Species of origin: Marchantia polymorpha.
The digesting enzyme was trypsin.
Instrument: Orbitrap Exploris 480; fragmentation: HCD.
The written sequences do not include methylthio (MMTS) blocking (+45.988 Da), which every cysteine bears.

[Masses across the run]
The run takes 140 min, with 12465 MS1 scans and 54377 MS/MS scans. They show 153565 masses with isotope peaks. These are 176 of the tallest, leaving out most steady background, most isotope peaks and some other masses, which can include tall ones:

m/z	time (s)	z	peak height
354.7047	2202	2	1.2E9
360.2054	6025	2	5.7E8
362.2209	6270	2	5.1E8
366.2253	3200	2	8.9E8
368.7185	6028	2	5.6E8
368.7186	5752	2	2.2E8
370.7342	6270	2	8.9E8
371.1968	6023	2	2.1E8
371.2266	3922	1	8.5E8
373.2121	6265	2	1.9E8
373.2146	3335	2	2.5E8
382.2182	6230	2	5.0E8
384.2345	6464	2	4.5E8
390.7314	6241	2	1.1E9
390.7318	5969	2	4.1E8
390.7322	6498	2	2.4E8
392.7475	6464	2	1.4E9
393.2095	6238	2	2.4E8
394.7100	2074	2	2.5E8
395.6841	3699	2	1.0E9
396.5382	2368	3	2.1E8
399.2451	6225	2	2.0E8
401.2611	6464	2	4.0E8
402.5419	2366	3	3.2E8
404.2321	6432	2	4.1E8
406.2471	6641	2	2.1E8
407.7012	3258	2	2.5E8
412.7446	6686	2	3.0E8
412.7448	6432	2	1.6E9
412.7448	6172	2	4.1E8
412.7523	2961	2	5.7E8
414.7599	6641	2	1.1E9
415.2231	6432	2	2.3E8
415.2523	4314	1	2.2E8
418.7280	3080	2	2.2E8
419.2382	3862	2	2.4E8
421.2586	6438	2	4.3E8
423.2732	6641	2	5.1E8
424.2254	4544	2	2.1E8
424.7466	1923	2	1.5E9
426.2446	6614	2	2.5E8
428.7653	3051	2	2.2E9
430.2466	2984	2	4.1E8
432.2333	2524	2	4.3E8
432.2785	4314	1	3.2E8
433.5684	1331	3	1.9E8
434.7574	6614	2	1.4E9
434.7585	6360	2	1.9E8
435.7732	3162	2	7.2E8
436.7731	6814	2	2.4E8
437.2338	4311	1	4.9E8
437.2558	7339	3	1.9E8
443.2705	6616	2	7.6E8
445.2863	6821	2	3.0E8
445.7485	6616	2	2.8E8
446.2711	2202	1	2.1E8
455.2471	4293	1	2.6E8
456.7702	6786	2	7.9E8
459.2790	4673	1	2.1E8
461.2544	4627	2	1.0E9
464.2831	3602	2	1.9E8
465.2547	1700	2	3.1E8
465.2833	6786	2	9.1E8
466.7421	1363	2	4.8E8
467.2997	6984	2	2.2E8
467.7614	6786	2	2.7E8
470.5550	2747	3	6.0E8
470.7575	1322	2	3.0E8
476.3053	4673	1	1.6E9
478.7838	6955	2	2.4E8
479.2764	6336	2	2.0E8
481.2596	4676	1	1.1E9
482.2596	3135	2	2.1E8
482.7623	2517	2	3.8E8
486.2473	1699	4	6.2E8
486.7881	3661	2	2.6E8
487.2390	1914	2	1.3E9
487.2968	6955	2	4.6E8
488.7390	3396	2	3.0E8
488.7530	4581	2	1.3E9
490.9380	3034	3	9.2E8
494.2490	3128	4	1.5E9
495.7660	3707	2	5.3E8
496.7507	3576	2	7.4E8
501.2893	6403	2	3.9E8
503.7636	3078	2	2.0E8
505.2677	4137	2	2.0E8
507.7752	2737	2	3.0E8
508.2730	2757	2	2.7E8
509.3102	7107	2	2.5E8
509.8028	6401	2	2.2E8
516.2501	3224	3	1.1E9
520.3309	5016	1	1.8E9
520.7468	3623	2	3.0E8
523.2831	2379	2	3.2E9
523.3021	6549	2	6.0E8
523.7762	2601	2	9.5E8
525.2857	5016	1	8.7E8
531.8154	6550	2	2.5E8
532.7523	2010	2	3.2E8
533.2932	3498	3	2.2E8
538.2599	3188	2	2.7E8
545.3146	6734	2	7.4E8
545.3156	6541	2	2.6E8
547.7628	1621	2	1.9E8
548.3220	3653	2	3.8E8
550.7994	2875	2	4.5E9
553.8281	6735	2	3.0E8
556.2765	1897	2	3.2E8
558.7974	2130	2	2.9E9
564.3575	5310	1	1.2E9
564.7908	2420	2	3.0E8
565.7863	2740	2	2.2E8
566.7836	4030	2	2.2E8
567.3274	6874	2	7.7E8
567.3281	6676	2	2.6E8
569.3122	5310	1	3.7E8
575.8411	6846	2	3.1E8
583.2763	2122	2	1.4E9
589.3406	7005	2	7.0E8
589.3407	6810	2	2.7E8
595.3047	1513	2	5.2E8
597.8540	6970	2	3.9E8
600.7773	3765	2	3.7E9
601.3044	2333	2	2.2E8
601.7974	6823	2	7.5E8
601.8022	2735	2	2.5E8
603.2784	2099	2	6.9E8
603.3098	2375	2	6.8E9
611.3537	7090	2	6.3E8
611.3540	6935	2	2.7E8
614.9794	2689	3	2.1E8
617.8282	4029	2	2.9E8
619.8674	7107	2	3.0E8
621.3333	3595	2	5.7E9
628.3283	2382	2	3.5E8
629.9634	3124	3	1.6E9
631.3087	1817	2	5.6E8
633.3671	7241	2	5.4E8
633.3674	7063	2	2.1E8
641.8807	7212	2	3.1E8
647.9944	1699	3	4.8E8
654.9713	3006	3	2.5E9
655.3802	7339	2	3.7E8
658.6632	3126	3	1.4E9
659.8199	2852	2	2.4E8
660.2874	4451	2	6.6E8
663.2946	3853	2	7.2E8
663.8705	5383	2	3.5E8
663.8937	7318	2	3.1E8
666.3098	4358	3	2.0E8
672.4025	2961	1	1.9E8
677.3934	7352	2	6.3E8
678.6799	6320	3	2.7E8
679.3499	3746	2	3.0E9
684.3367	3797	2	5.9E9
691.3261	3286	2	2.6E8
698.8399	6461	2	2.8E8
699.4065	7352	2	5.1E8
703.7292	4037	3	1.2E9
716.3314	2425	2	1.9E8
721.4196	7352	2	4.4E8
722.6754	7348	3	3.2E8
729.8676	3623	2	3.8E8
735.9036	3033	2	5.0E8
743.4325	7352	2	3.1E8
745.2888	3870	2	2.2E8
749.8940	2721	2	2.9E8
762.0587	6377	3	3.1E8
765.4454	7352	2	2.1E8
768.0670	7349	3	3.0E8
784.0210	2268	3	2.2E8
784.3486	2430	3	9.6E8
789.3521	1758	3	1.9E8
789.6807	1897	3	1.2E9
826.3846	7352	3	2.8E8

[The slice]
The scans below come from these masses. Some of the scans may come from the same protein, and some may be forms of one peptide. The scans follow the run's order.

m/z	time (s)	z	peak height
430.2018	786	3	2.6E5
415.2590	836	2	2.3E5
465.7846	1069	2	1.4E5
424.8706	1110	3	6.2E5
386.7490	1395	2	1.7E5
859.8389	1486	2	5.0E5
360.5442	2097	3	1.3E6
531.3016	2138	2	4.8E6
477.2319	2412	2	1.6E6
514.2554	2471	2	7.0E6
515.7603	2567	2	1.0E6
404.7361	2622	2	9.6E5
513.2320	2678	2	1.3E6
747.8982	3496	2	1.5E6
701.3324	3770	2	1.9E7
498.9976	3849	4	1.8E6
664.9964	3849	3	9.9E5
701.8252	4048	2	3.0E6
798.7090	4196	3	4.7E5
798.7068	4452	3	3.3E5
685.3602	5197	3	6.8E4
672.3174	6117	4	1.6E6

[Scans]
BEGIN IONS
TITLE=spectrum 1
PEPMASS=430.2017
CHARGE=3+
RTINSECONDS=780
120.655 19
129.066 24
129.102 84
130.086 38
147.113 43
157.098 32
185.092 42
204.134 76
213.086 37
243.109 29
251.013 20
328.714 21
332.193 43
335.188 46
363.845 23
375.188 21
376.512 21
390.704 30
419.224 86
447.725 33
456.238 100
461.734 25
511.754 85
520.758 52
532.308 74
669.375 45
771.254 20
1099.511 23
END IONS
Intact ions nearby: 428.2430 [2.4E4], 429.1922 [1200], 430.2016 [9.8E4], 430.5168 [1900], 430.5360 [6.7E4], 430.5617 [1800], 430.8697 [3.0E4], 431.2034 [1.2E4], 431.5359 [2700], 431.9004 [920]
Peptide: M[Oxidation]TEGGQHLSQGK
Certainty: secure
Source protein: Cellulose synthase (AXG93_702s1210, A0A176W919)
Labelled peaks:
- y1, 147.11
- y2, 204.13
- y3, 332.19
- y4, 419.22
- y5, 532.31
- y6, 669.38
- y6++, 335.19
- y9++, 456.24
- y10++, 520.76
- y1-H2O, 129.10
- y1-NH3, 130.09
- y7-NH3++, 390.70
- y9-NH3++, 447.73
- y10-H2O++, 511.75
- b2-CH4SO, 185.09
- int GGQ, 243.11

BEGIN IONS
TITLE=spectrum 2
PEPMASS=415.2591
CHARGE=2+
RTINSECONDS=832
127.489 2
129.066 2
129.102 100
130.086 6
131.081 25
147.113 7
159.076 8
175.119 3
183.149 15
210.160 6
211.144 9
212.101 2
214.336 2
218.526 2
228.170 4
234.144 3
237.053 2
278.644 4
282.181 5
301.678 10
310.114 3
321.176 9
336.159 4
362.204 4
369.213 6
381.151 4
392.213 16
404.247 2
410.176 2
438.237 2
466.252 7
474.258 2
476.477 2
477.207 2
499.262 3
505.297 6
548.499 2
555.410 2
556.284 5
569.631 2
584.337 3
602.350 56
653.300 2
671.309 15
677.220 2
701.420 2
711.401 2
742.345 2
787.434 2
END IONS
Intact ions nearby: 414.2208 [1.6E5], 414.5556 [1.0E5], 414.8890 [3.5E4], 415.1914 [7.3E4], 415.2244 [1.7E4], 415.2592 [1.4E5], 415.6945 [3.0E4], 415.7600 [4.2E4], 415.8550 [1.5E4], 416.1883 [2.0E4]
Peptide: KVPIASSK
Certainty: secure
Source protein: Cellulose synthase (AXG93_702s1210, A0A176W919)
Labelled peaks:
- y1, 147.11
- y2, 234.14
- y3, 321.18
- y4, 392.21
- y5, 505.30
- y6, 602.35
- y6++, 301.68
- y7, 701.42
- b2, 228.17
- y1-H2O, 129.10
- y1-NH3, 130.09
- y6-H2O, 584.34
- b2-H2O, 210.16
- b2-NH3, 211.14
- int PIA, 282.18
- int PIAS, 369.21

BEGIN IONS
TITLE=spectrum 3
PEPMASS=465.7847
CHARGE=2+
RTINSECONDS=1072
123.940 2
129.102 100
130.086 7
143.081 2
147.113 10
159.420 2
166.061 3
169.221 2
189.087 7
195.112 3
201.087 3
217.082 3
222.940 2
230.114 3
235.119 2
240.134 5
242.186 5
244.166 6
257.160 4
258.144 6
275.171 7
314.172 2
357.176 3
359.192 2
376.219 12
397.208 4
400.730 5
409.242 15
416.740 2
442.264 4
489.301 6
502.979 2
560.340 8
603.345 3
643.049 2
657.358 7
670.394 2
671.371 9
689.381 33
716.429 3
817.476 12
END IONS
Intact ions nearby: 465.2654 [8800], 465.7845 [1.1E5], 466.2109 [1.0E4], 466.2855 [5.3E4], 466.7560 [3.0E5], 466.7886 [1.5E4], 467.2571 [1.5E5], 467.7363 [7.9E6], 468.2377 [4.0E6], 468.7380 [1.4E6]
Peptide: IKEAITQK
Certainty: secure
Source protein: Vesicle-fusing ATPase (AXG93_1847s1450, A0A176VH70)
Labelled peaks:
- y1, 147.11
- y2, 275.17
- y3, 376.22
- y4, 489.30
- y5, 560.34
- y6, 689.38
- y7, 817.48
- y7++, 409.24
- b2, 242.19
- b4, 442.26
- y1-H2O, 129.10
- y1-NH3, 130.09
- y2-H2O, 257.16
- y2-NH3, 258.14
- y3-NH3, 359.19
- y6-H2O, 671.37
- y7-NH3++, 400.73
- int EA, 201.09
- int TQ, 230.11
- int EAI, 314.17

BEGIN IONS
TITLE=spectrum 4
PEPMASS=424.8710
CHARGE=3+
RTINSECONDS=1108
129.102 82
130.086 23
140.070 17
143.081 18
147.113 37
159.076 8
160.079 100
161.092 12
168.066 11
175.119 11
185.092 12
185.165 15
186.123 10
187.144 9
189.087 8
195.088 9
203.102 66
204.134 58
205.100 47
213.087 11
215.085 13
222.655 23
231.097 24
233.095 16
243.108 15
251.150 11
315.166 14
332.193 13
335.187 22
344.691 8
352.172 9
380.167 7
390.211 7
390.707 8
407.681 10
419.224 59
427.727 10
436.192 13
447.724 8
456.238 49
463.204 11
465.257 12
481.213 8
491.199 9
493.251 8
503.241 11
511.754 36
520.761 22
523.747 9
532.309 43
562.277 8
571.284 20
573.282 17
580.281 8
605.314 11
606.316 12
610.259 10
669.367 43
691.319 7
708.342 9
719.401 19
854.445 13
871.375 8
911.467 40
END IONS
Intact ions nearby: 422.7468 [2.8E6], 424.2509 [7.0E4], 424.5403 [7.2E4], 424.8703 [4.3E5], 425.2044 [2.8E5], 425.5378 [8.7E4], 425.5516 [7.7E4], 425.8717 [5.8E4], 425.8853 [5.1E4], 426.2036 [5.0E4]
Compared with scan 1, this peptide measures about 15.99 Da lighter. Recurring here: scan 1's y2, y3, y4, y5, y6, y6++, y9++ and y10++.
Peptide: MTEGGQHLSQGK
Certainty: secure
Source protein: Cellulose synthase (AXG93_702s1210, A0A176W919)
Labelled peaks:
- y1, 147.11
- y2, 204.13
- y3, 332.19
- y4, 419.22
- y5, 532.31
- y6, 669.37
- y6++, 335.19
- y8, 854.45
- y8++, 427.73
- y9, 911.47
- y9++, 456.24
- y10++, 520.76
- y11++, 571.28
- b2, 233.10
- y1-H2O, 129.10
- y1-NH3, 130.09
- y2-H2O, 186.12
- y3-NH3, 315.17
- y7-H2O++, 390.21
- y7-NH3++, 390.71
- y9-NH3++, 447.72
- y10-H2O++, 511.75
- y11-H2O++, 562.28
- b2-H2O, 215.09
- a2, 205.10
- int TE-CO, 203.10
- int TE-H2O, 213.09
- int TE, 231.10
- int GGQ, 243.11
- int HL, 251.15
- int GGQH, 380.17

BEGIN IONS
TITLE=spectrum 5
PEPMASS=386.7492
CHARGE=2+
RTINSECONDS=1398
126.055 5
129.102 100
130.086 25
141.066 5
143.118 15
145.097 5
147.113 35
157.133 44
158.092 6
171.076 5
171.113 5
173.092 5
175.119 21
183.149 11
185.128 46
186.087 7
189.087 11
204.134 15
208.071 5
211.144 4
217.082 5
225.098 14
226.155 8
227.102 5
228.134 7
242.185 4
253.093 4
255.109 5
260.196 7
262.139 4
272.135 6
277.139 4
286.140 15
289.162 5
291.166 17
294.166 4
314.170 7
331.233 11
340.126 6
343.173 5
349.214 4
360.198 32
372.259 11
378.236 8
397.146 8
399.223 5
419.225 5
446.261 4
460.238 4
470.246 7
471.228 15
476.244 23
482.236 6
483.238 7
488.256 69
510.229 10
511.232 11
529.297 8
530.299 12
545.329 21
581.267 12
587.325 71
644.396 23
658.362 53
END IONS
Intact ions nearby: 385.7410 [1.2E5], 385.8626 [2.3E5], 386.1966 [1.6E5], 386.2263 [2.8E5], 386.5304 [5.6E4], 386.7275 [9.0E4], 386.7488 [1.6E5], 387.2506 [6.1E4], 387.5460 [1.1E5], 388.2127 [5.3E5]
Peptide: KVVDALK
Certainty: probable
Source protein: Thioredoxin domain-containing protein (AXG93_17s1020, A0A176VHX6)
Labelled peaks:
- y1, 147.11
- y2, 260.20
- y3, 331.23
- y4, 446.26
- y5, 545.33
- y6, 644.40
- y1-H2O, 129.10
- y1-NH3, 130.09
- y2-H2O, 242.19
- b2-NH3, 211.14
- p-NH3++, 378.24
Likely also present: SHDGLAVGGASGK, 3+, precursor 385.86. Ions: y2 204.13, b2 225.10, y3 291.17, b3 340.13, b4 397.15, y5 419.23, y6 476.24, b5 510.23, b6 581.27

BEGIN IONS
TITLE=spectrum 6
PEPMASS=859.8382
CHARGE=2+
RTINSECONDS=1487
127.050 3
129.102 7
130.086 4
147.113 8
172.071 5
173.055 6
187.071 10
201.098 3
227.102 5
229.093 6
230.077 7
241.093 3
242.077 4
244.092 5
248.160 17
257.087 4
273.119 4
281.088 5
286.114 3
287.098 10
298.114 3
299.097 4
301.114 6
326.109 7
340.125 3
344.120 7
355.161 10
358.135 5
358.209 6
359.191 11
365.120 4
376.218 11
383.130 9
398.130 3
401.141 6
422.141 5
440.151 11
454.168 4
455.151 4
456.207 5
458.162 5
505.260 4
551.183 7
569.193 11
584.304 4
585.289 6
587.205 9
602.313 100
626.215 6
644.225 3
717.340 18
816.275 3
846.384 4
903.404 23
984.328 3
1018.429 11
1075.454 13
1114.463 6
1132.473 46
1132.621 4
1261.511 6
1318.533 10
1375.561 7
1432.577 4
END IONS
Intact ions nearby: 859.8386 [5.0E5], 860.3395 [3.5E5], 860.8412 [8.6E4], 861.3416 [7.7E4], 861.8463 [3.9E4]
Peptide: DGGGGGGEGGDGEDPEQTK
Certainty: secure
Source protein: Vesicle-fusing ATPase (AXG93_1847s1450, A0A176VH70)
Labelled peaks:
- y1, 147.11
- y2, 248.16
- y3, 376.22
- y4, 505.26
- y5, 602.31
- y6, 717.34
- y7, 846.38
- y8, 903.40
- y9, 1018.43
- y10, 1075.45
- y11, 1132.47
- y12, 1261.51
- y13, 1318.53
- y14, 1375.56
- y15, 1432.58
- b2, 173.06
- b3, 230.08
- b4, 287.10
- b5, 344.12
- b6, 401.14
- b7, 458.16
- b8, 587.21
- b9, 644.23
- b11, 816.28
- y1-H2O, 129.10
- y1-NH3, 130.09
- y3-H2O, 358.21
- y3-NH3, 359.19
- y5-H2O, 584.30
- y5-NH3, 585.29
- y11-H2O, 1114.46
- b5-H2O, 326.11
- b6-H2O, 383.13
- b7-H2O, 440.15
- b8-H2O, 569.19
- b9-H2O, 626.22
- b13-H2O, 984.33
- int GGG, 172.07
- int GE, 187.07
- int PE, 227.10
- int GGGG, 229.09
- int GGE, 244.09
- int GGGE, 301.11
- int PEQ, 355.16
- int PEQT, 456.21

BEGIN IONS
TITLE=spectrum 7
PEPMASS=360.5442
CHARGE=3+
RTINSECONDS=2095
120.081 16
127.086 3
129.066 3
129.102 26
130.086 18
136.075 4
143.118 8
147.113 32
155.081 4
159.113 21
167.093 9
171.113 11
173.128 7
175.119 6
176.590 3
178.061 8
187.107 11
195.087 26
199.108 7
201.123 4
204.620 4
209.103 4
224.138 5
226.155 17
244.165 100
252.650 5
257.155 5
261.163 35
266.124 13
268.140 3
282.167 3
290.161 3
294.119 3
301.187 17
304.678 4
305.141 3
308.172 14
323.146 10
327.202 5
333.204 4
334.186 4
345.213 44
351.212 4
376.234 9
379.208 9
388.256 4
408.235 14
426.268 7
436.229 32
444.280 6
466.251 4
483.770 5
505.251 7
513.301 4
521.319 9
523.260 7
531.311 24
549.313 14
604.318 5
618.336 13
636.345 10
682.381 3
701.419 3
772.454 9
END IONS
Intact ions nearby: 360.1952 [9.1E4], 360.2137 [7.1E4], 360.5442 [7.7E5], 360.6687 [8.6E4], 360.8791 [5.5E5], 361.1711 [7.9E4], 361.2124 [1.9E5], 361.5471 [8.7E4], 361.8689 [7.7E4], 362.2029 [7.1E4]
Peptide: LGHAGLSVTPK
Certainty: secure
Source protein: Origin recognition complex subunit 1 (AXG93_4689s1570, A0A176WKH3)
Labelled peaks:
- y1, 147.11
- y2, 244.17
- y3, 345.21
- y4, 444.28
- y5, 531.31
- y7, 701.42
- y7++, 351.21
- y8, 772.45
- y10++, 483.77
- b2, 171.11
- b3, 308.17
- b4, 379.21
- b5, 436.23
- b6, 549.31
- b7, 636.35
- y1-H2O, 129.10
- y1-NH3, 130.09
- y2-H2O, 226.16
- y3-H2O, 327.20
- y4-H2O, 426.27
- y5-H2O, 513.30
- y5-H2O++, 257.16
- b3-H2O, 290.16
- b7-H2O, 618.34
- a2, 143.12
- a5, 408.24
- a6, 521.32
- int AG, 129.07
- int SV-CO, 159.11
- int GH-CO, 167.09
- int LS-CO, 173.13
- int SV, 187.11
- int GH, 195.09
- int TP, 199.11
- int LS, 201.12
- int HA, 209.10
- int GHA, 266.12
- int GHAG, 323.15

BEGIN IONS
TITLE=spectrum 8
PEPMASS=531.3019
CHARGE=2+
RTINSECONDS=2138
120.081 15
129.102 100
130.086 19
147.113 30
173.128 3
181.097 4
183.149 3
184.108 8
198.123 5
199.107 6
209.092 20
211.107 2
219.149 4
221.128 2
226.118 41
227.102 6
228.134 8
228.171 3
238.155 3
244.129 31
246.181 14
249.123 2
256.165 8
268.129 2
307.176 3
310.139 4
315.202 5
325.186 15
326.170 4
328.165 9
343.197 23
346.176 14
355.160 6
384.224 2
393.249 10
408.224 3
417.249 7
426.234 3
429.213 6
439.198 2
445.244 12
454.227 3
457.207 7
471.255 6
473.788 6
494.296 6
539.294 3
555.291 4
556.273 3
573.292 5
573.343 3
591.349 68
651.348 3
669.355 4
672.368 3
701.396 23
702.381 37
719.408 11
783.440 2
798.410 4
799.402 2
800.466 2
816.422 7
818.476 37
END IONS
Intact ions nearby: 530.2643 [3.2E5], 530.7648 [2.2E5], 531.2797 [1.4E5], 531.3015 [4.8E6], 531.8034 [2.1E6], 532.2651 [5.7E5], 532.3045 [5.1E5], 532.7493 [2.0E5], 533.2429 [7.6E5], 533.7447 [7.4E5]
Peptide: DKVQPTFVK
Certainty: secure
Source protein: Cellulose synthase (AXG93_702s1210, A0A176W919)
Labelled peaks:
- y1, 147.11
- y2, 246.18
- y3, 393.25
- y4, 494.30
- y5, 591.35
- y6, 719.41
- y7, 818.48
- y8++, 473.79
- b2, 244.13
- b3, 343.20
- b4, 471.26
- b6, 669.36
- b7, 816.42
- y1-H2O, 129.10
- y1-NH3, 130.09
- y2-H2O, 228.17
- y5-H2O, 573.34
- y6-H2O, 701.40
- y6-NH3, 702.38
- y7-H2O, 800.47
- b2-H2O, 226.12
- b2-NH3, 227.10
- b3-H2O, 325.19
- b3-NH3, 326.17
- b4-NH3, 454.23
- b6-H2O, 651.35
- b7-H2O, 798.41
- b7-NH3, 799.40
- a3, 315.20
- int PT-H2O, 181.10
- int PT, 199.11
- int TF-CO, 221.13
- int VQ, 228.13
- int TF, 249.12
- int PTF-H2O, 328.17
- int PTF, 346.18
- int VQPT, 426.23
- int PTFV, 445.24
- imm F, 120.08

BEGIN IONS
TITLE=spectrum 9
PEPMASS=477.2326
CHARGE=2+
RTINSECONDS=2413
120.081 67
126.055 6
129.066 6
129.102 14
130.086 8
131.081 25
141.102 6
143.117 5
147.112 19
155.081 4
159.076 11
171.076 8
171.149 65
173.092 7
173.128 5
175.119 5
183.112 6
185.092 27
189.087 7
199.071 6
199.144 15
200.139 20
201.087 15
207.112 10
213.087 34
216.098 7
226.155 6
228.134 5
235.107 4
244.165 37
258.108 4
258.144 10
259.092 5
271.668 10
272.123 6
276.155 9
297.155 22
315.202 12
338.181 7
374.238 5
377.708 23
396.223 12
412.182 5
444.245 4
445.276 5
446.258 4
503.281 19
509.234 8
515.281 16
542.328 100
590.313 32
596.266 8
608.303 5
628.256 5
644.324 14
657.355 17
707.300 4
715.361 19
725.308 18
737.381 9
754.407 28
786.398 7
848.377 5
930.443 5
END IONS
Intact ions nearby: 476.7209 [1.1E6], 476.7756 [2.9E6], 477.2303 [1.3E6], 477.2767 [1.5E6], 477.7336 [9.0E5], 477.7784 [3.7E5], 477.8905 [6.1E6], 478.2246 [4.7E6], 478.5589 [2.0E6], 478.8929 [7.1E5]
Peptide: ESFSGGIEK
Certainty: secure
Source protein: Origin recognition complex subunit 1 (AXG93_4689s1570, A0A176WKH3)
Labelled peaks:
- y1, 147.11
- y2, 276.16
- y4, 446.26
- y5, 503.28
- y6, 590.31
- y7, 737.38
- y1-H2O, 129.10
- y1-NH3, 130.09
- y2-H2O, 258.14
- b2-H2O, 199.07
- a2, 189.09
- int GGI, 228.13
- imm F, 120.08
Likely also present: SAGAEETAAEAEAPK, 3+, precursor 477.89. Ions: b2 159.08, b3 216.10, y2 244.17, y3 315.20, y4 444.25, y5 515.28, y6 644.32, y7 715.36, y8 786.40

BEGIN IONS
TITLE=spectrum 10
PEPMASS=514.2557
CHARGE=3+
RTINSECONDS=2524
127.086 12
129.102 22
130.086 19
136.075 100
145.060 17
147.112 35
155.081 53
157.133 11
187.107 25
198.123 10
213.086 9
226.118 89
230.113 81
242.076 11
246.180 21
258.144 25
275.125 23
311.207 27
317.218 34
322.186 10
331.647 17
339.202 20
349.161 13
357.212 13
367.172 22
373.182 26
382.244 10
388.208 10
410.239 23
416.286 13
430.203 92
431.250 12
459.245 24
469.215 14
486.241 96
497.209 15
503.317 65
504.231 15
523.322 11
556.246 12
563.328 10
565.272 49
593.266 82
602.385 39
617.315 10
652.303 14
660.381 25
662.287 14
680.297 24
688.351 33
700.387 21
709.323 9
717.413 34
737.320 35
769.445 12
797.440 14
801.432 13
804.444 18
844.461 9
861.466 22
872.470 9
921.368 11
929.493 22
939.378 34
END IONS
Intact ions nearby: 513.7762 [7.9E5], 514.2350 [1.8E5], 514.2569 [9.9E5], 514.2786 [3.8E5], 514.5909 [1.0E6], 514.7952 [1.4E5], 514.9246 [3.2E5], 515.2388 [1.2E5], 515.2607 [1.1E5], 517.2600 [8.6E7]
Peptide: RTDGYSGSDVSVAVK
Certainty: secure
Source protein: Vesicle-fusing ATPase (AXG93_1847s1450, A0A176VH70)
Labelled peaks:
- y1, 147.11
- y2, 246.18
- y3, 317.22
- y4, 416.29
- y5, 503.32
- y6, 602.39
- y7, 717.41
- y8, 804.44
- y9, 861.47
- b3, 373.18
- b4, 430.20
- b5, 593.27
- b6, 680.30
- b7, 737.32
- b9, 939.38
- y1-H2O, 129.10
- y1-NH3, 130.09
- y7-NH3, 700.39
- b6-H2O, 662.29
- b6-H2O++, 331.65
- b9-H2O, 921.37
- a5, 565.27
- a6, 652.30
- a7, 709.32
- int SG, 145.06
- int VS, 187.11
- int SVA, 258.14
- int VSVA, 357.21
- imm Y, 136.08

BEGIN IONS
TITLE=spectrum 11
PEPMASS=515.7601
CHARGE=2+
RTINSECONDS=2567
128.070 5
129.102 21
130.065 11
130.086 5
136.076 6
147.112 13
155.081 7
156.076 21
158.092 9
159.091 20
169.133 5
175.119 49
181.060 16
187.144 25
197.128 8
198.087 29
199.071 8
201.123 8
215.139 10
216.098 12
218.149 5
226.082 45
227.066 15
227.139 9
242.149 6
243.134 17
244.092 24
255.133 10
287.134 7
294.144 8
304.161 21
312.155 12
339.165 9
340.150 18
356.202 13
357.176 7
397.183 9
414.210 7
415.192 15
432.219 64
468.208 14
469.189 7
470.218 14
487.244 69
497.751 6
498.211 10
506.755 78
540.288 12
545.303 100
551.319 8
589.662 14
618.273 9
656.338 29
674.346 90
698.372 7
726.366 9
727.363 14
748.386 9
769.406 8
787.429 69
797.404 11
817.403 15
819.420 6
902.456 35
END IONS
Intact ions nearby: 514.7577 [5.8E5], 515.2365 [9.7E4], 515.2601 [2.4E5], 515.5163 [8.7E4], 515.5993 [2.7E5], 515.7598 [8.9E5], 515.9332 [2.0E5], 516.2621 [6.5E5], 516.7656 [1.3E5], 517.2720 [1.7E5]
Peptide: QDLEIQER
Certainty: secure
Source protein: Vesicle-fusing ATPase (AXG93_1847s1450, A0A176VH70)
Labelled peaks:
- y1, 175.12
- y2, 304.16
- y3, 432.22
- y4, 545.30
- y5, 674.35
- y6, 787.43
- y7, 902.46
- b2, 244.09
- b3, 357.18
- b6, 727.36
- y1-NH3, 158.09
- y2-NH3, 287.13
- y3-H2O, 414.21
- y3-NH3, 415.19
- y5-H2O, 656.34
- b2-H2O, 226.08
- b2-NH3, 227.07
- b3-H2O, 339.17
- b3-NH3, 340.15
- b4-H2O, 468.21
- b4-NH3, 469.19
- a2, 216.10
- p-H2O++, 506.76
- int LE-CO, 215.14
- int IQ, 242.15
- int LE, 243.13

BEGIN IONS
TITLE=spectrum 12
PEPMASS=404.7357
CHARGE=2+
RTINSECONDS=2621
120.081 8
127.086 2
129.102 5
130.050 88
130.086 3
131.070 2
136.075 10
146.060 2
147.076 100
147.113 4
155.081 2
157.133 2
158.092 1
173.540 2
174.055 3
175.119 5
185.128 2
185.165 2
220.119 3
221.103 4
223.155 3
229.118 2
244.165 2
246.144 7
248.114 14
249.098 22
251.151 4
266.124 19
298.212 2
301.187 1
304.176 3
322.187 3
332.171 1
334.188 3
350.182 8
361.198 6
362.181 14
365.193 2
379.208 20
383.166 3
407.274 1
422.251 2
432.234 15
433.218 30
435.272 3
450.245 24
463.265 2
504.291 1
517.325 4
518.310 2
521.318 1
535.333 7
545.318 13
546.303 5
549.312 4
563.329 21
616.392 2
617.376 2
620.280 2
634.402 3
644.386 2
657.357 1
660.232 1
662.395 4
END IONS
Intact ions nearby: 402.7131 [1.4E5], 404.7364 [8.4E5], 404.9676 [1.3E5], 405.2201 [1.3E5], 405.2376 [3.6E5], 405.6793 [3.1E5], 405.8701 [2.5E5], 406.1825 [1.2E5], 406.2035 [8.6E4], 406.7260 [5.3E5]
Peptide: QHIALVQ
Certainty: secure
Source protein: Uncharacterized protein (Mp_3g11830, A0AAF6AZU5)
Labelled peaks:
- y1, 147.08
- y2, 246.14
- b2, 266.12
- b3, 379.21
- b4, 450.25
- b5, 563.33
- b6, 662.40
- y1-NH3, 130.05
- y2-NH3, 229.12
- b2-H2O, 248.11
- b2-NH3, 249.10
- b3-H2O, 361.20
- b3-NH3, 362.18
- b4-H2O, 432.23
- b4-NH3, 433.22
- b5-H2O, 545.32
- b5-NH3, 546.30
- b6-H2O, 644.39
- a4, 422.25
- a5, 535.33
- a6, 634.40
- int IA-CO, 157.13
- int IA, 185.13
- int HI-CO, 223.16
- int HI, 251.15
- int IAL, 298.21
- int HIA, 322.19
- int HIAL, 435.27

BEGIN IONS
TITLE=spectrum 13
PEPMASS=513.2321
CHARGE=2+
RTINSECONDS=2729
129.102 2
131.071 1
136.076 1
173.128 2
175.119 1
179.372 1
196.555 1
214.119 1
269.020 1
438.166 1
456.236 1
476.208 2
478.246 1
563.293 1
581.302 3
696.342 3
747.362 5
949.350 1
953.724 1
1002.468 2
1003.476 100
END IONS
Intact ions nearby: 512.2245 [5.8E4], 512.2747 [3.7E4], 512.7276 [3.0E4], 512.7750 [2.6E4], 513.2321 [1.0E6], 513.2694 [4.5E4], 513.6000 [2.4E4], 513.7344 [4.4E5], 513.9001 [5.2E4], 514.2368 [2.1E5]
Peptide: none found

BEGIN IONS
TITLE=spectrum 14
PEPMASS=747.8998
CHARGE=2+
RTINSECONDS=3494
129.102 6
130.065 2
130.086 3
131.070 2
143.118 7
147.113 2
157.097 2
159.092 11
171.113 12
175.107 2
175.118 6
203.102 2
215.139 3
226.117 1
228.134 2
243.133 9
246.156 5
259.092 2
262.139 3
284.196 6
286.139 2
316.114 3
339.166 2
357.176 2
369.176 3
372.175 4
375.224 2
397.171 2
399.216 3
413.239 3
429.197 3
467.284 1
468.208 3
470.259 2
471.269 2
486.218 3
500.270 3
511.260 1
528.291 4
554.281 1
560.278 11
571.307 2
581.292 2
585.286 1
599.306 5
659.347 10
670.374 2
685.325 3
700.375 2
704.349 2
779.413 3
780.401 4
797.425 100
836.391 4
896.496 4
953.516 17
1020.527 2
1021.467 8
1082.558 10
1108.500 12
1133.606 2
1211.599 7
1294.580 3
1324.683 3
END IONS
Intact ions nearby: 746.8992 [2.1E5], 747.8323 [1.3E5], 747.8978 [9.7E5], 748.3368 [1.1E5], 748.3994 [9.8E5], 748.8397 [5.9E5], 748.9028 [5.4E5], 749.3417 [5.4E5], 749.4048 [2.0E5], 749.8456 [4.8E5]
Peptide: AVLEEGVPTAGPQAR
Certainty: secure
Source protein: Vesicle-fusing ATPase (AXG93_1847s1450, A0A176VH70)
Labelled peaks:
- y1, 175.12
- y2, 246.16
- y4, 471.27
- y5, 528.29
- y7, 700.38
- y8, 797.43
- y8++, 399.22
- y9, 896.50
- y10, 953.52
- y11, 1082.56
- y12, 1211.60
- y13, 1324.68
- b2, 171.11
- b3, 284.20
- b4, 413.24
- b6, 599.31
- y5-NH3, 511.26
- y8-H2O, 779.41
- y8-NH3, 780.40
- b6-H2O, 581.29
- a2, 143.12
- a6, 571.31
- int GV-CO, 129.10
- int GV, 157.10
- int LE-CO, 215.14
- int PQ, 226.12
- int LE, 243.13
- int EE, 259.09
- int EGV, 286.14
- int EEG, 316.11
- int LEE, 372.18
- int LEEG, 429.20

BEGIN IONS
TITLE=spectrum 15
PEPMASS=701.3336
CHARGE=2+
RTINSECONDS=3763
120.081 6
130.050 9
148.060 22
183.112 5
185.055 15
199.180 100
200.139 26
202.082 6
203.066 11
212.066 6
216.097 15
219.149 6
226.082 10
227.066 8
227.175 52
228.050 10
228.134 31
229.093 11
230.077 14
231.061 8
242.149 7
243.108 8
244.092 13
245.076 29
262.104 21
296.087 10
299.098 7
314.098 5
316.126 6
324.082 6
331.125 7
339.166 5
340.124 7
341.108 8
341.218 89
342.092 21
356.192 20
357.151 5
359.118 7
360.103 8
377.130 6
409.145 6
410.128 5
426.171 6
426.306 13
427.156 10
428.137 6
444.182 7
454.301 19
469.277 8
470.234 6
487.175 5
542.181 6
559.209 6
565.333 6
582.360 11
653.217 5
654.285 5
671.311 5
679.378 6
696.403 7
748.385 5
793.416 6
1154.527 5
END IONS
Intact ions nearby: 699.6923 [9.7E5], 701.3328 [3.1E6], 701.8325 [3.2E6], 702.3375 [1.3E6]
Peptide: LINLQNNSQDNE
Certainty: secure
Source protein: Uncharacterized protein (Mp_3g11830, A0AAF6AZU5)
Labelled peaks:
- y1, 148.06
- y2, 262.10
- y3, 377.13
- b2, 227.18
- b3, 341.22
- b4, 454.30
- b5, 582.36
- b6, 696.40
- y1-H2O, 130.05
- y2-H2O, 244.09
- y2-NH3, 245.08
- y3-H2O, 359.12
- y3-NH3, 360.10
- y4-H2O, 487.18
- b5-NH3, 565.33
- b6-NH3, 679.38
- b7-NH3, 793.42
- a2, 199.18
- a4, 426.31
- int IN-CO, 200.14
- int NS, 202.08
- int SQ, 216.10
- int IN, 228.13
- int NN, 229.09
- int DN, 230.08
- int LQ, 242.15
- int QN, 243.11
- int NNS, 316.13
- int SQD, 331.13
- int NLQ, 356.19
- int QNN, 357.15
- int QNNS, 444.18
- int INLQ, 469.28
- int NLQN, 470.23

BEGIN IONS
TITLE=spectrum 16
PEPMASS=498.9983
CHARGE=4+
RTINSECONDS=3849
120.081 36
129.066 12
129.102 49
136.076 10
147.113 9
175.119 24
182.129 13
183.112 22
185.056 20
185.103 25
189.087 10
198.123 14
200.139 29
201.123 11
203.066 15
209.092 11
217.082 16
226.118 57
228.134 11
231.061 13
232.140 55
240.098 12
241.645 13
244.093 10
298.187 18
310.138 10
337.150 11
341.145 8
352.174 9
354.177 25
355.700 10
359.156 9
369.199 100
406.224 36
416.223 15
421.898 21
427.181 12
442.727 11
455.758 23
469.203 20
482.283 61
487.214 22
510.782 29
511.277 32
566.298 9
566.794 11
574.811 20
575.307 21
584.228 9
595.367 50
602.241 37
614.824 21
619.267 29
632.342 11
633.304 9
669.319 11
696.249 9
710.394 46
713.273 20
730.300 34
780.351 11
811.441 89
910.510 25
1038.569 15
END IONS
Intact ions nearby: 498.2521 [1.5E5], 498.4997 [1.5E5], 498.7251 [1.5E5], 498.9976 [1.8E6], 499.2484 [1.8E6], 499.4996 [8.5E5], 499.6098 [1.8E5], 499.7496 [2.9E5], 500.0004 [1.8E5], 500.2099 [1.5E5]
Peptide: DDKQDQPQQVTDLLHGR
Certainty: secure
Source protein: Cellulose synthase (AXG93_702s1210, A0A176W919)
Labelled peaks:
- y1, 175.12
- y2, 232.14
- y3, 369.20
- y3++, 185.10
- y4, 482.28
- y4++, 241.65
- y5, 595.37
- y5++, 298.19
- y6, 710.39
- y6++, 355.70
- y7, 811.44
- y7++, 406.22
- y8, 910.51
- y8++, 455.76
- y9, 1038.57
- y11++, 632.34
- y11+++, 421.90
- b2, 231.06
- b3, 359.16
- b4, 487.21
- b5, 602.24
- b6, 730.30
- y3-NH3, 352.17
- y9-H2O++, 510.78
- y9-NH3++, 511.28
- y10-H2O++, 574.81
- y10-NH3++, 575.31
- b3-H2O, 341.15
- b4-H2O, 469.20
- b5-H2O, 584.23
- b6-NH3, 713.27
- a2, 203.07
- int VT-H2O, 183.11
- int TD-CO, 189.09
- int QP-CO, 198.12
- int QV-CO, 200.14
- int VT, 201.12
- int TD, 217.08
- int QP, 226.12
- int QV, 228.13
- int QD, 244.09
- int QPQ, 354.18
- int PQQVTD, 669.32

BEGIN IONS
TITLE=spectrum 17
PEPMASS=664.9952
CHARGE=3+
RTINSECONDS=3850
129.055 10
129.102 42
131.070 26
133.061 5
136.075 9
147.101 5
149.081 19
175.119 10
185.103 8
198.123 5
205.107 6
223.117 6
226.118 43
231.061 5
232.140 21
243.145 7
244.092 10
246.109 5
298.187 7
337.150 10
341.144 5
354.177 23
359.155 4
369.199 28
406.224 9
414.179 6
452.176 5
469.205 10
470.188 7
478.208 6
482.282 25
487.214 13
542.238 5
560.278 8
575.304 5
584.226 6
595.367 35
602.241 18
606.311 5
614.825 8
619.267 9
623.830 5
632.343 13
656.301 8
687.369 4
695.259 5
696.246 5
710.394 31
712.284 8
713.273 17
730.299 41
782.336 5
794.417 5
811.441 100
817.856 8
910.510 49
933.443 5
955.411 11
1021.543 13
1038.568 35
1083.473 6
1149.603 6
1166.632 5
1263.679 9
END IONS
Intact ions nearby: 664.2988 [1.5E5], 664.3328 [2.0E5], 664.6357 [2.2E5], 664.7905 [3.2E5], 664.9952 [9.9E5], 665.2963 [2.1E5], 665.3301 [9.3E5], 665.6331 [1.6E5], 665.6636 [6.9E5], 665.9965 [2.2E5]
Same neutral mass as scan 16, in a different charge state and at about the same time. Shared peaks include scan 16's y5, y5++, y6, y7, y7++, y8, y9 and y11++.
Peptide: DDKQDQPQQVTDLLHGR
Certainty: secure
Source protein: Cellulose synthase (AXG93_702s1210, A0A176W919)
Labelled peaks:
- y1, 175.12
- y2, 232.14
- y3, 369.20
- y3++, 185.10
- y4, 482.28
- y5, 595.37
- y5++, 298.19
- y6, 710.39
- y7, 811.44
- y7++, 406.22
- y8, 910.51
- y9, 1038.57
- y10, 1166.63
- y11, 1263.68
- y11++, 632.34
- b2, 231.06
- b3, 359.16
- b4, 487.21
- b5, 602.24
- b6, 730.30
- b7++, 414.18
- b8, 955.41
- b8++, 478.21
- b9, 1083.47
- b9++, 542.24
- y7-NH3, 794.42
- y9-NH3, 1021.54
- y10-NH3, 1149.60
- y10-NH3++, 575.30
- y11-NH3++, 623.83
- y12-H2O++, 687.37
- b3-H2O, 341.14
- b4-H2O, 469.21
- b4-NH3, 470.19
- b5-H2O, 584.23
- b6-H2O, 712.28
- b6-NH3, 713.27
- int QP-CO, 198.12
- int QP, 226.12
- int QD, 244.09
- int QPQ, 354.18

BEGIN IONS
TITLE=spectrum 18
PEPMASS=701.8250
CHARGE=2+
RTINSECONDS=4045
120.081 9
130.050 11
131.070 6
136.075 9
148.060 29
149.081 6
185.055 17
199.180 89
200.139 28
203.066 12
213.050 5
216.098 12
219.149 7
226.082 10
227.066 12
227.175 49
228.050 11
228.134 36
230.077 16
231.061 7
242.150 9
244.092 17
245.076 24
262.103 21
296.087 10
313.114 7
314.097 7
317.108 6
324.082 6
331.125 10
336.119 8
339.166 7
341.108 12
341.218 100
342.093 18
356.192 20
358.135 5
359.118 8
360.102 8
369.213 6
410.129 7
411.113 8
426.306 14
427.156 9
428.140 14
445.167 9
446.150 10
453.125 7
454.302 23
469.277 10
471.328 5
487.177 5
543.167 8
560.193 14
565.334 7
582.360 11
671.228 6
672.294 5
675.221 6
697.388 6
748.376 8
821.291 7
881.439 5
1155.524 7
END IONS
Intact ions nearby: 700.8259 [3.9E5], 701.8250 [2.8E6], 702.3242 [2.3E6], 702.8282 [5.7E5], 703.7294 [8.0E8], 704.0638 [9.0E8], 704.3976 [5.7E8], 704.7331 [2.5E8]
Relative to scan 15, this peptide measures about 0.98 Da heavier. The peaks in common include that scan's b2, b3, b4, b5, y1 and y2. Moved by the same mass: that scan's b6 to 697.39.
Peptide: LINLQN[Deamidated]NSQDNE
Certainty: probable
Also possible: LINLQNN[Deamidated]SQDNE (outside chance)
Same sequence; the site is what is uncertain.
Source protein: Uncharacterized protein (Mp_3g11830, A0AAF6AZU5)
Labelled peaks (first sequence):
- y1, 148.06
- y2, 262.10
- y7, 821.29
- b2, 227.18
- b3, 341.22
- b4, 454.30
- b5, 582.36
- b6, 697.39
- y1-H2O, 130.05
- y2-H2O, 244.09
- y2-NH3, 245.08
- y3-H2O, 359.12
- y3-NH3, 360.10
- y4-H2O, 487.18
- b5-NH3, 565.33
- b8-NH3, 881.44
- a2, 199.18
- a4, 426.31
- int IN-CO, 200.14
- int SQ, 216.10
- int IN, 228.13
- int N[Deamidated]N, 230.08
- int LQ, 242.15
- int SQD-H2O, 313.11
- int N[Deamidated]NS, 317.11
- int SQD, 331.13
- int NLQ, 356.19
- int QN[Deamidated]N, 358.14
- int QN[Deamidated]NS, 445.17
- int INLQ, 469.28

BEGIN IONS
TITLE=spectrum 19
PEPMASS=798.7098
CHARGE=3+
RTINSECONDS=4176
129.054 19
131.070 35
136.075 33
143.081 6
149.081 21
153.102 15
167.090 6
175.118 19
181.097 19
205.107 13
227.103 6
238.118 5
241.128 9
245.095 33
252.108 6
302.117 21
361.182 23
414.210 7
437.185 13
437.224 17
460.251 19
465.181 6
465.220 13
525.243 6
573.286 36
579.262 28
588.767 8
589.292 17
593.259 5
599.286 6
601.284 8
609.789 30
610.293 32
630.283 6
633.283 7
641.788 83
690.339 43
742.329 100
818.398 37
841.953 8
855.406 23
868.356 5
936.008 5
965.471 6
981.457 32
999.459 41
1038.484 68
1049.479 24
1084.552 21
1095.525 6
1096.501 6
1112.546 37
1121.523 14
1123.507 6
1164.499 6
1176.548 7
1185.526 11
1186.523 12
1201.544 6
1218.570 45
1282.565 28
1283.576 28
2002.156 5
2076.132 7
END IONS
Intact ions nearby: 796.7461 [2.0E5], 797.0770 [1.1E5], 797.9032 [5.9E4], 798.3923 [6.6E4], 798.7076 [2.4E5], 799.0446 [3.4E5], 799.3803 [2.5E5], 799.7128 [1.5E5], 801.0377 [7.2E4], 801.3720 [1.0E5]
Peptide: AANAHNYISGLPM[Oxidation]GYQTEVGER
Certainty: secure
Source protein: Uncharacterized protein (Mp_3g11830, A0AAF6AZU5)
Labelled peaks:
- y1, 175.12
- y3, 361.18
- y3++, 181.10
- y4, 460.25
- y5, 589.29
- y6, 690.34
- y7, 818.40
- y8, 981.46
- y9, 1038.48
- y10, 1185.53
- y10++, 593.26
- y11, 1282.57
- y11++, 641.79
- b2, 143.08
- b5, 465.22
- b6, 579.26
- b7, 742.33
- b8, 855.41
- b10, 999.46
- b11, 1112.55
- y10-CH4SO, 1121.52
- y11-CH4SO, 1218.57
- y11-CH4SO++, 609.79
- y11-NH3++, 633.28
- b11-NH3, 1095.53
- a5, 437.22
- a11, 1084.55
- int PM[Oxidation], 245.10
- int HN, 252.11
- int PM[Oxidation]G, 302.12
- int NAHN, 437.19
- int PM[Oxidation]GY, 465.18
- imm Y, 136.08
- y11-CH4SO++ M+1, 610.29
- y10 M+1, 1186.52
- y11 M+1, 1283.58

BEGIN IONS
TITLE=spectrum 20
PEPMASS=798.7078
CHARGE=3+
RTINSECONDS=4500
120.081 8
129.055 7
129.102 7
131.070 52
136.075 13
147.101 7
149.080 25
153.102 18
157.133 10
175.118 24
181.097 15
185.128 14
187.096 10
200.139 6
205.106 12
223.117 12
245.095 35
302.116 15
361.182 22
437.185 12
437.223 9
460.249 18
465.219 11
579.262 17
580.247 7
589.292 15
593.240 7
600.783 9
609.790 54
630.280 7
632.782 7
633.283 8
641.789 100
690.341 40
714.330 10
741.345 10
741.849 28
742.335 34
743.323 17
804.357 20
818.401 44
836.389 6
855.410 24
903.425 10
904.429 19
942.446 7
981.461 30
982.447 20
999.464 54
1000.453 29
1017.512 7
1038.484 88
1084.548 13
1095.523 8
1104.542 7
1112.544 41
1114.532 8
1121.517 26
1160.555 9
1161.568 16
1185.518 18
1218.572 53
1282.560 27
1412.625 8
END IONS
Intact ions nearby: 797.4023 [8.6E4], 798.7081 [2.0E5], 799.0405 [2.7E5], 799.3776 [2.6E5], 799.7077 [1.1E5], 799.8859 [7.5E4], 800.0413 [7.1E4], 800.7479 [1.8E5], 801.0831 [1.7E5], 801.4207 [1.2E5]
Same precursor as scan 19, but 5 min later. The peaks in common include that scan's y5, y6, y7, y8, y9, y10, y11 and y11++.
Peptide: AANAHNYISGLPM[Oxidation]GYQTEVGER
Certainty: secure
Source protein: Uncharacterized protein (Mp_3g11830, A0AAF6AZU5)
Labelled peaks:
- y1, 175.12
- y3, 361.18
- y3++, 181.10
- y4, 460.25
- y5, 589.29
- y6, 690.34
- y7, 818.40
- y8, 981.46
- y9, 1038.48
- y10, 1185.52
- y11, 1282.56
- y11++, 641.79
- b5, 465.22
- b6, 579.26
- b8, 855.41
- b9, 942.45
- b10, 999.46
- b11, 1112.54
- b17++, 903.43
- y10-CH4SO, 1121.52
- y11-CH4SO, 1218.57
- y11-CH4SO++, 609.79
- y11-H2O++, 632.78
- y11-NH3++, 633.28
- b11-NH3, 1095.52
- a5, 437.22
- a11, 1084.55
- int PM[Oxidation], 245.10
- int PM[Oxidation]G, 302.12
- int PM[Oxidation]GYQ, 593.24
- imm Y, 136.08

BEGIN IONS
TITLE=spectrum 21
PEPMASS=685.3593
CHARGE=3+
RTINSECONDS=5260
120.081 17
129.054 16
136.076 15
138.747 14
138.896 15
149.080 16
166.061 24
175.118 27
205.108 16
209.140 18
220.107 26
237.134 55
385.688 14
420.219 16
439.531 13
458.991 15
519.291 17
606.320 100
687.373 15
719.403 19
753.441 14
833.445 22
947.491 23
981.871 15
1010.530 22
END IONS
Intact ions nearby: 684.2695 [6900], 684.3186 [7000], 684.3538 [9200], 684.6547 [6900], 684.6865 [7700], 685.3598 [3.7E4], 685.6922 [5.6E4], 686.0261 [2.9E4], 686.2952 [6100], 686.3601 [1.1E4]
Peptide: VHPLTFIDSPNNLSVSSAR
Certainty: secure
Source protein: Cellulose synthase (AXG93_702s1210, A0A176W919)
Labelled peaks:
- y1, 175.12
- y4, 420.22
- y5, 519.29
- y6, 606.32
- y7, 719.40
- y8, 833.45
- y9, 947.49
- b2, 237.13
- b9, 1010.53
- a2, 209.14
- int PLTFID, 687.37
- imm F, 120.08

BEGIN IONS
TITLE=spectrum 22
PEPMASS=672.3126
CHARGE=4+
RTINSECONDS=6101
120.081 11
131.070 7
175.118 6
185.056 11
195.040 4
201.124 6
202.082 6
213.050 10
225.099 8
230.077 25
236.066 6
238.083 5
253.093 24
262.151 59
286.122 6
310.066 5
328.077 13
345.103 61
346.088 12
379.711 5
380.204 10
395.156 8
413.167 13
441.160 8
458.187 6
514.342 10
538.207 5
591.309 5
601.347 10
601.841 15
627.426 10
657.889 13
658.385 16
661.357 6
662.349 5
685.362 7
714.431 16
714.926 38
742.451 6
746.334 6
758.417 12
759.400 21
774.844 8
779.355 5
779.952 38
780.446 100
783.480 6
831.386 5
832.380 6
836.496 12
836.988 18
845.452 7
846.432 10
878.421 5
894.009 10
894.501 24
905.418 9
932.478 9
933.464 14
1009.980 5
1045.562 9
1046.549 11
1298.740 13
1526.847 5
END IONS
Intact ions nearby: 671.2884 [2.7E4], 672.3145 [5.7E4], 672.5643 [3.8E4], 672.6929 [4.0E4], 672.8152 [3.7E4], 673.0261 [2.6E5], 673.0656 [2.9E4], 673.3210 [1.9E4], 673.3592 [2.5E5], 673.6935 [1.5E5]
Peptide: DHPGMIQVFLGHSGGHDTDGNELPR
Certainty: probable
Source protein: Cellulose synthase (AXG93_702s1210, A0A176W919)
Labelled peaks:
- y1, 175.12
- y6, 685.36
- y14++, 746.33
- y15++, 774.84
- y16++, 831.39
- b2, 253.09
- b5, 538.21
- b7, 779.36
- b8, 878.42
- y19-NH3++, 1009.98
- a2, 225.10
- imm F, 120.08

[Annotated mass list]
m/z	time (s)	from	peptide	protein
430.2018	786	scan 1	M[Oxidation]TEGGQHLSQGK	Cellulose synthase (A0A176W919)
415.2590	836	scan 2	KVPIASSK	Cellulose synthase (A0A176W919)
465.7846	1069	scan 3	IKEAITQK	Vesicle-fusing ATPase (A0A176VH70)
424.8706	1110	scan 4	MTEGGQHLSQGK	Cellulose synthase (A0A176W919)
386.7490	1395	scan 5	KVVDALK	Thioredoxin domain-containing protein (A0A176VHX6)
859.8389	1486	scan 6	DGGGGGGEGGDGEDPEQTK	Vesicle-fusing ATPase (A0A176VH70)
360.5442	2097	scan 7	LGHAGLSVTPK	Origin recognition complex subunit 1 (A0A176WKH3)
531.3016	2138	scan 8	DKVQPTFVK	Cellulose synthase (A0A176W919)
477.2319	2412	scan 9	ESFSGGIEK	Origin recognition complex subunit 1 (A0A176WKH3)
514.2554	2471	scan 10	RTDGYSGSDVSVAVK	Vesicle-fusing ATPase (A0A176VH70)
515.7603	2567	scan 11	QDLEIQER	Vesicle-fusing ATPase (A0A176VH70)
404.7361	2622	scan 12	QHIALVQ	Uncharacterized protein (A0AAF6AZU5)
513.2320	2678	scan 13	not assigned	-
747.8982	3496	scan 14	AVLEEGVPTAGPQAR	Vesicle-fusing ATPase (A0A176VH70)
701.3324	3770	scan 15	LINLQNNSQDNE	Uncharacterized protein (A0AAF6AZU5)
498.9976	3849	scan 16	DDKQDQPQQVTDLLHGR	Cellulose synthase (A0A176W919)
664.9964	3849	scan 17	DDKQDQPQQVTDLLHGR	Cellulose synthase (A0A176W919)
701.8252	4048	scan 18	LINLQN[Deamidated]NSQDNE (site uncertain)	Uncharacterized protein (A0AAF6AZU5)
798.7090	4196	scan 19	AANAHNYISGLPM[Oxidation]GYQTEVGER	Uncharacterized protein (A0AAF6AZU5)
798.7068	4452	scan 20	AANAHNYISGLPM[Oxidation]GYQTEVGER	Uncharacterized protein (A0AAF6AZU5)
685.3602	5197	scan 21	VHPLTFIDSPNNLSVSSAR	Cellulose synthase (A0A176W919)
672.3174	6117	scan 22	DHPGMIQVFLGHSGGHDTDGNELPR	Cellulose synthase (A0A176W919)

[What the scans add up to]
- Scans 1, 2, 4, 8, 16, 17, 21 and 22: 6 peptides of Cellulose synthase (AXG93_702s1210, A0A176W919). These scans cover residues 116-132, 194-212, 248-259, 286-293, 465-473 and 519-543 of its 1108 residues.
- Scans 3, 6, 10, 11 and 14: 5 peptides of Vesicle-fusing ATPase (AXG93_1847s1450, A0A176VH70). These scans cover residues 432-439, 452-466, 482-500, 717-731 and 813-820 of its 829 residues.
- Scans 7 and 9: 2 peptides of Origin recognition complex subunit 1 (AXG93_4689s1570, A0A176WKH3). These scans cover residues 302-312 and 888-896 of its 1343 residues.
- Scans 12, 15, 18, 19 and 20: 3 peptides of Uncharacterized protein (Mp_3g11830, A0AAF6AZU5). These scans cover residues 1141-1147, 1179-1200 and 1298-1309 of its 1309 residues.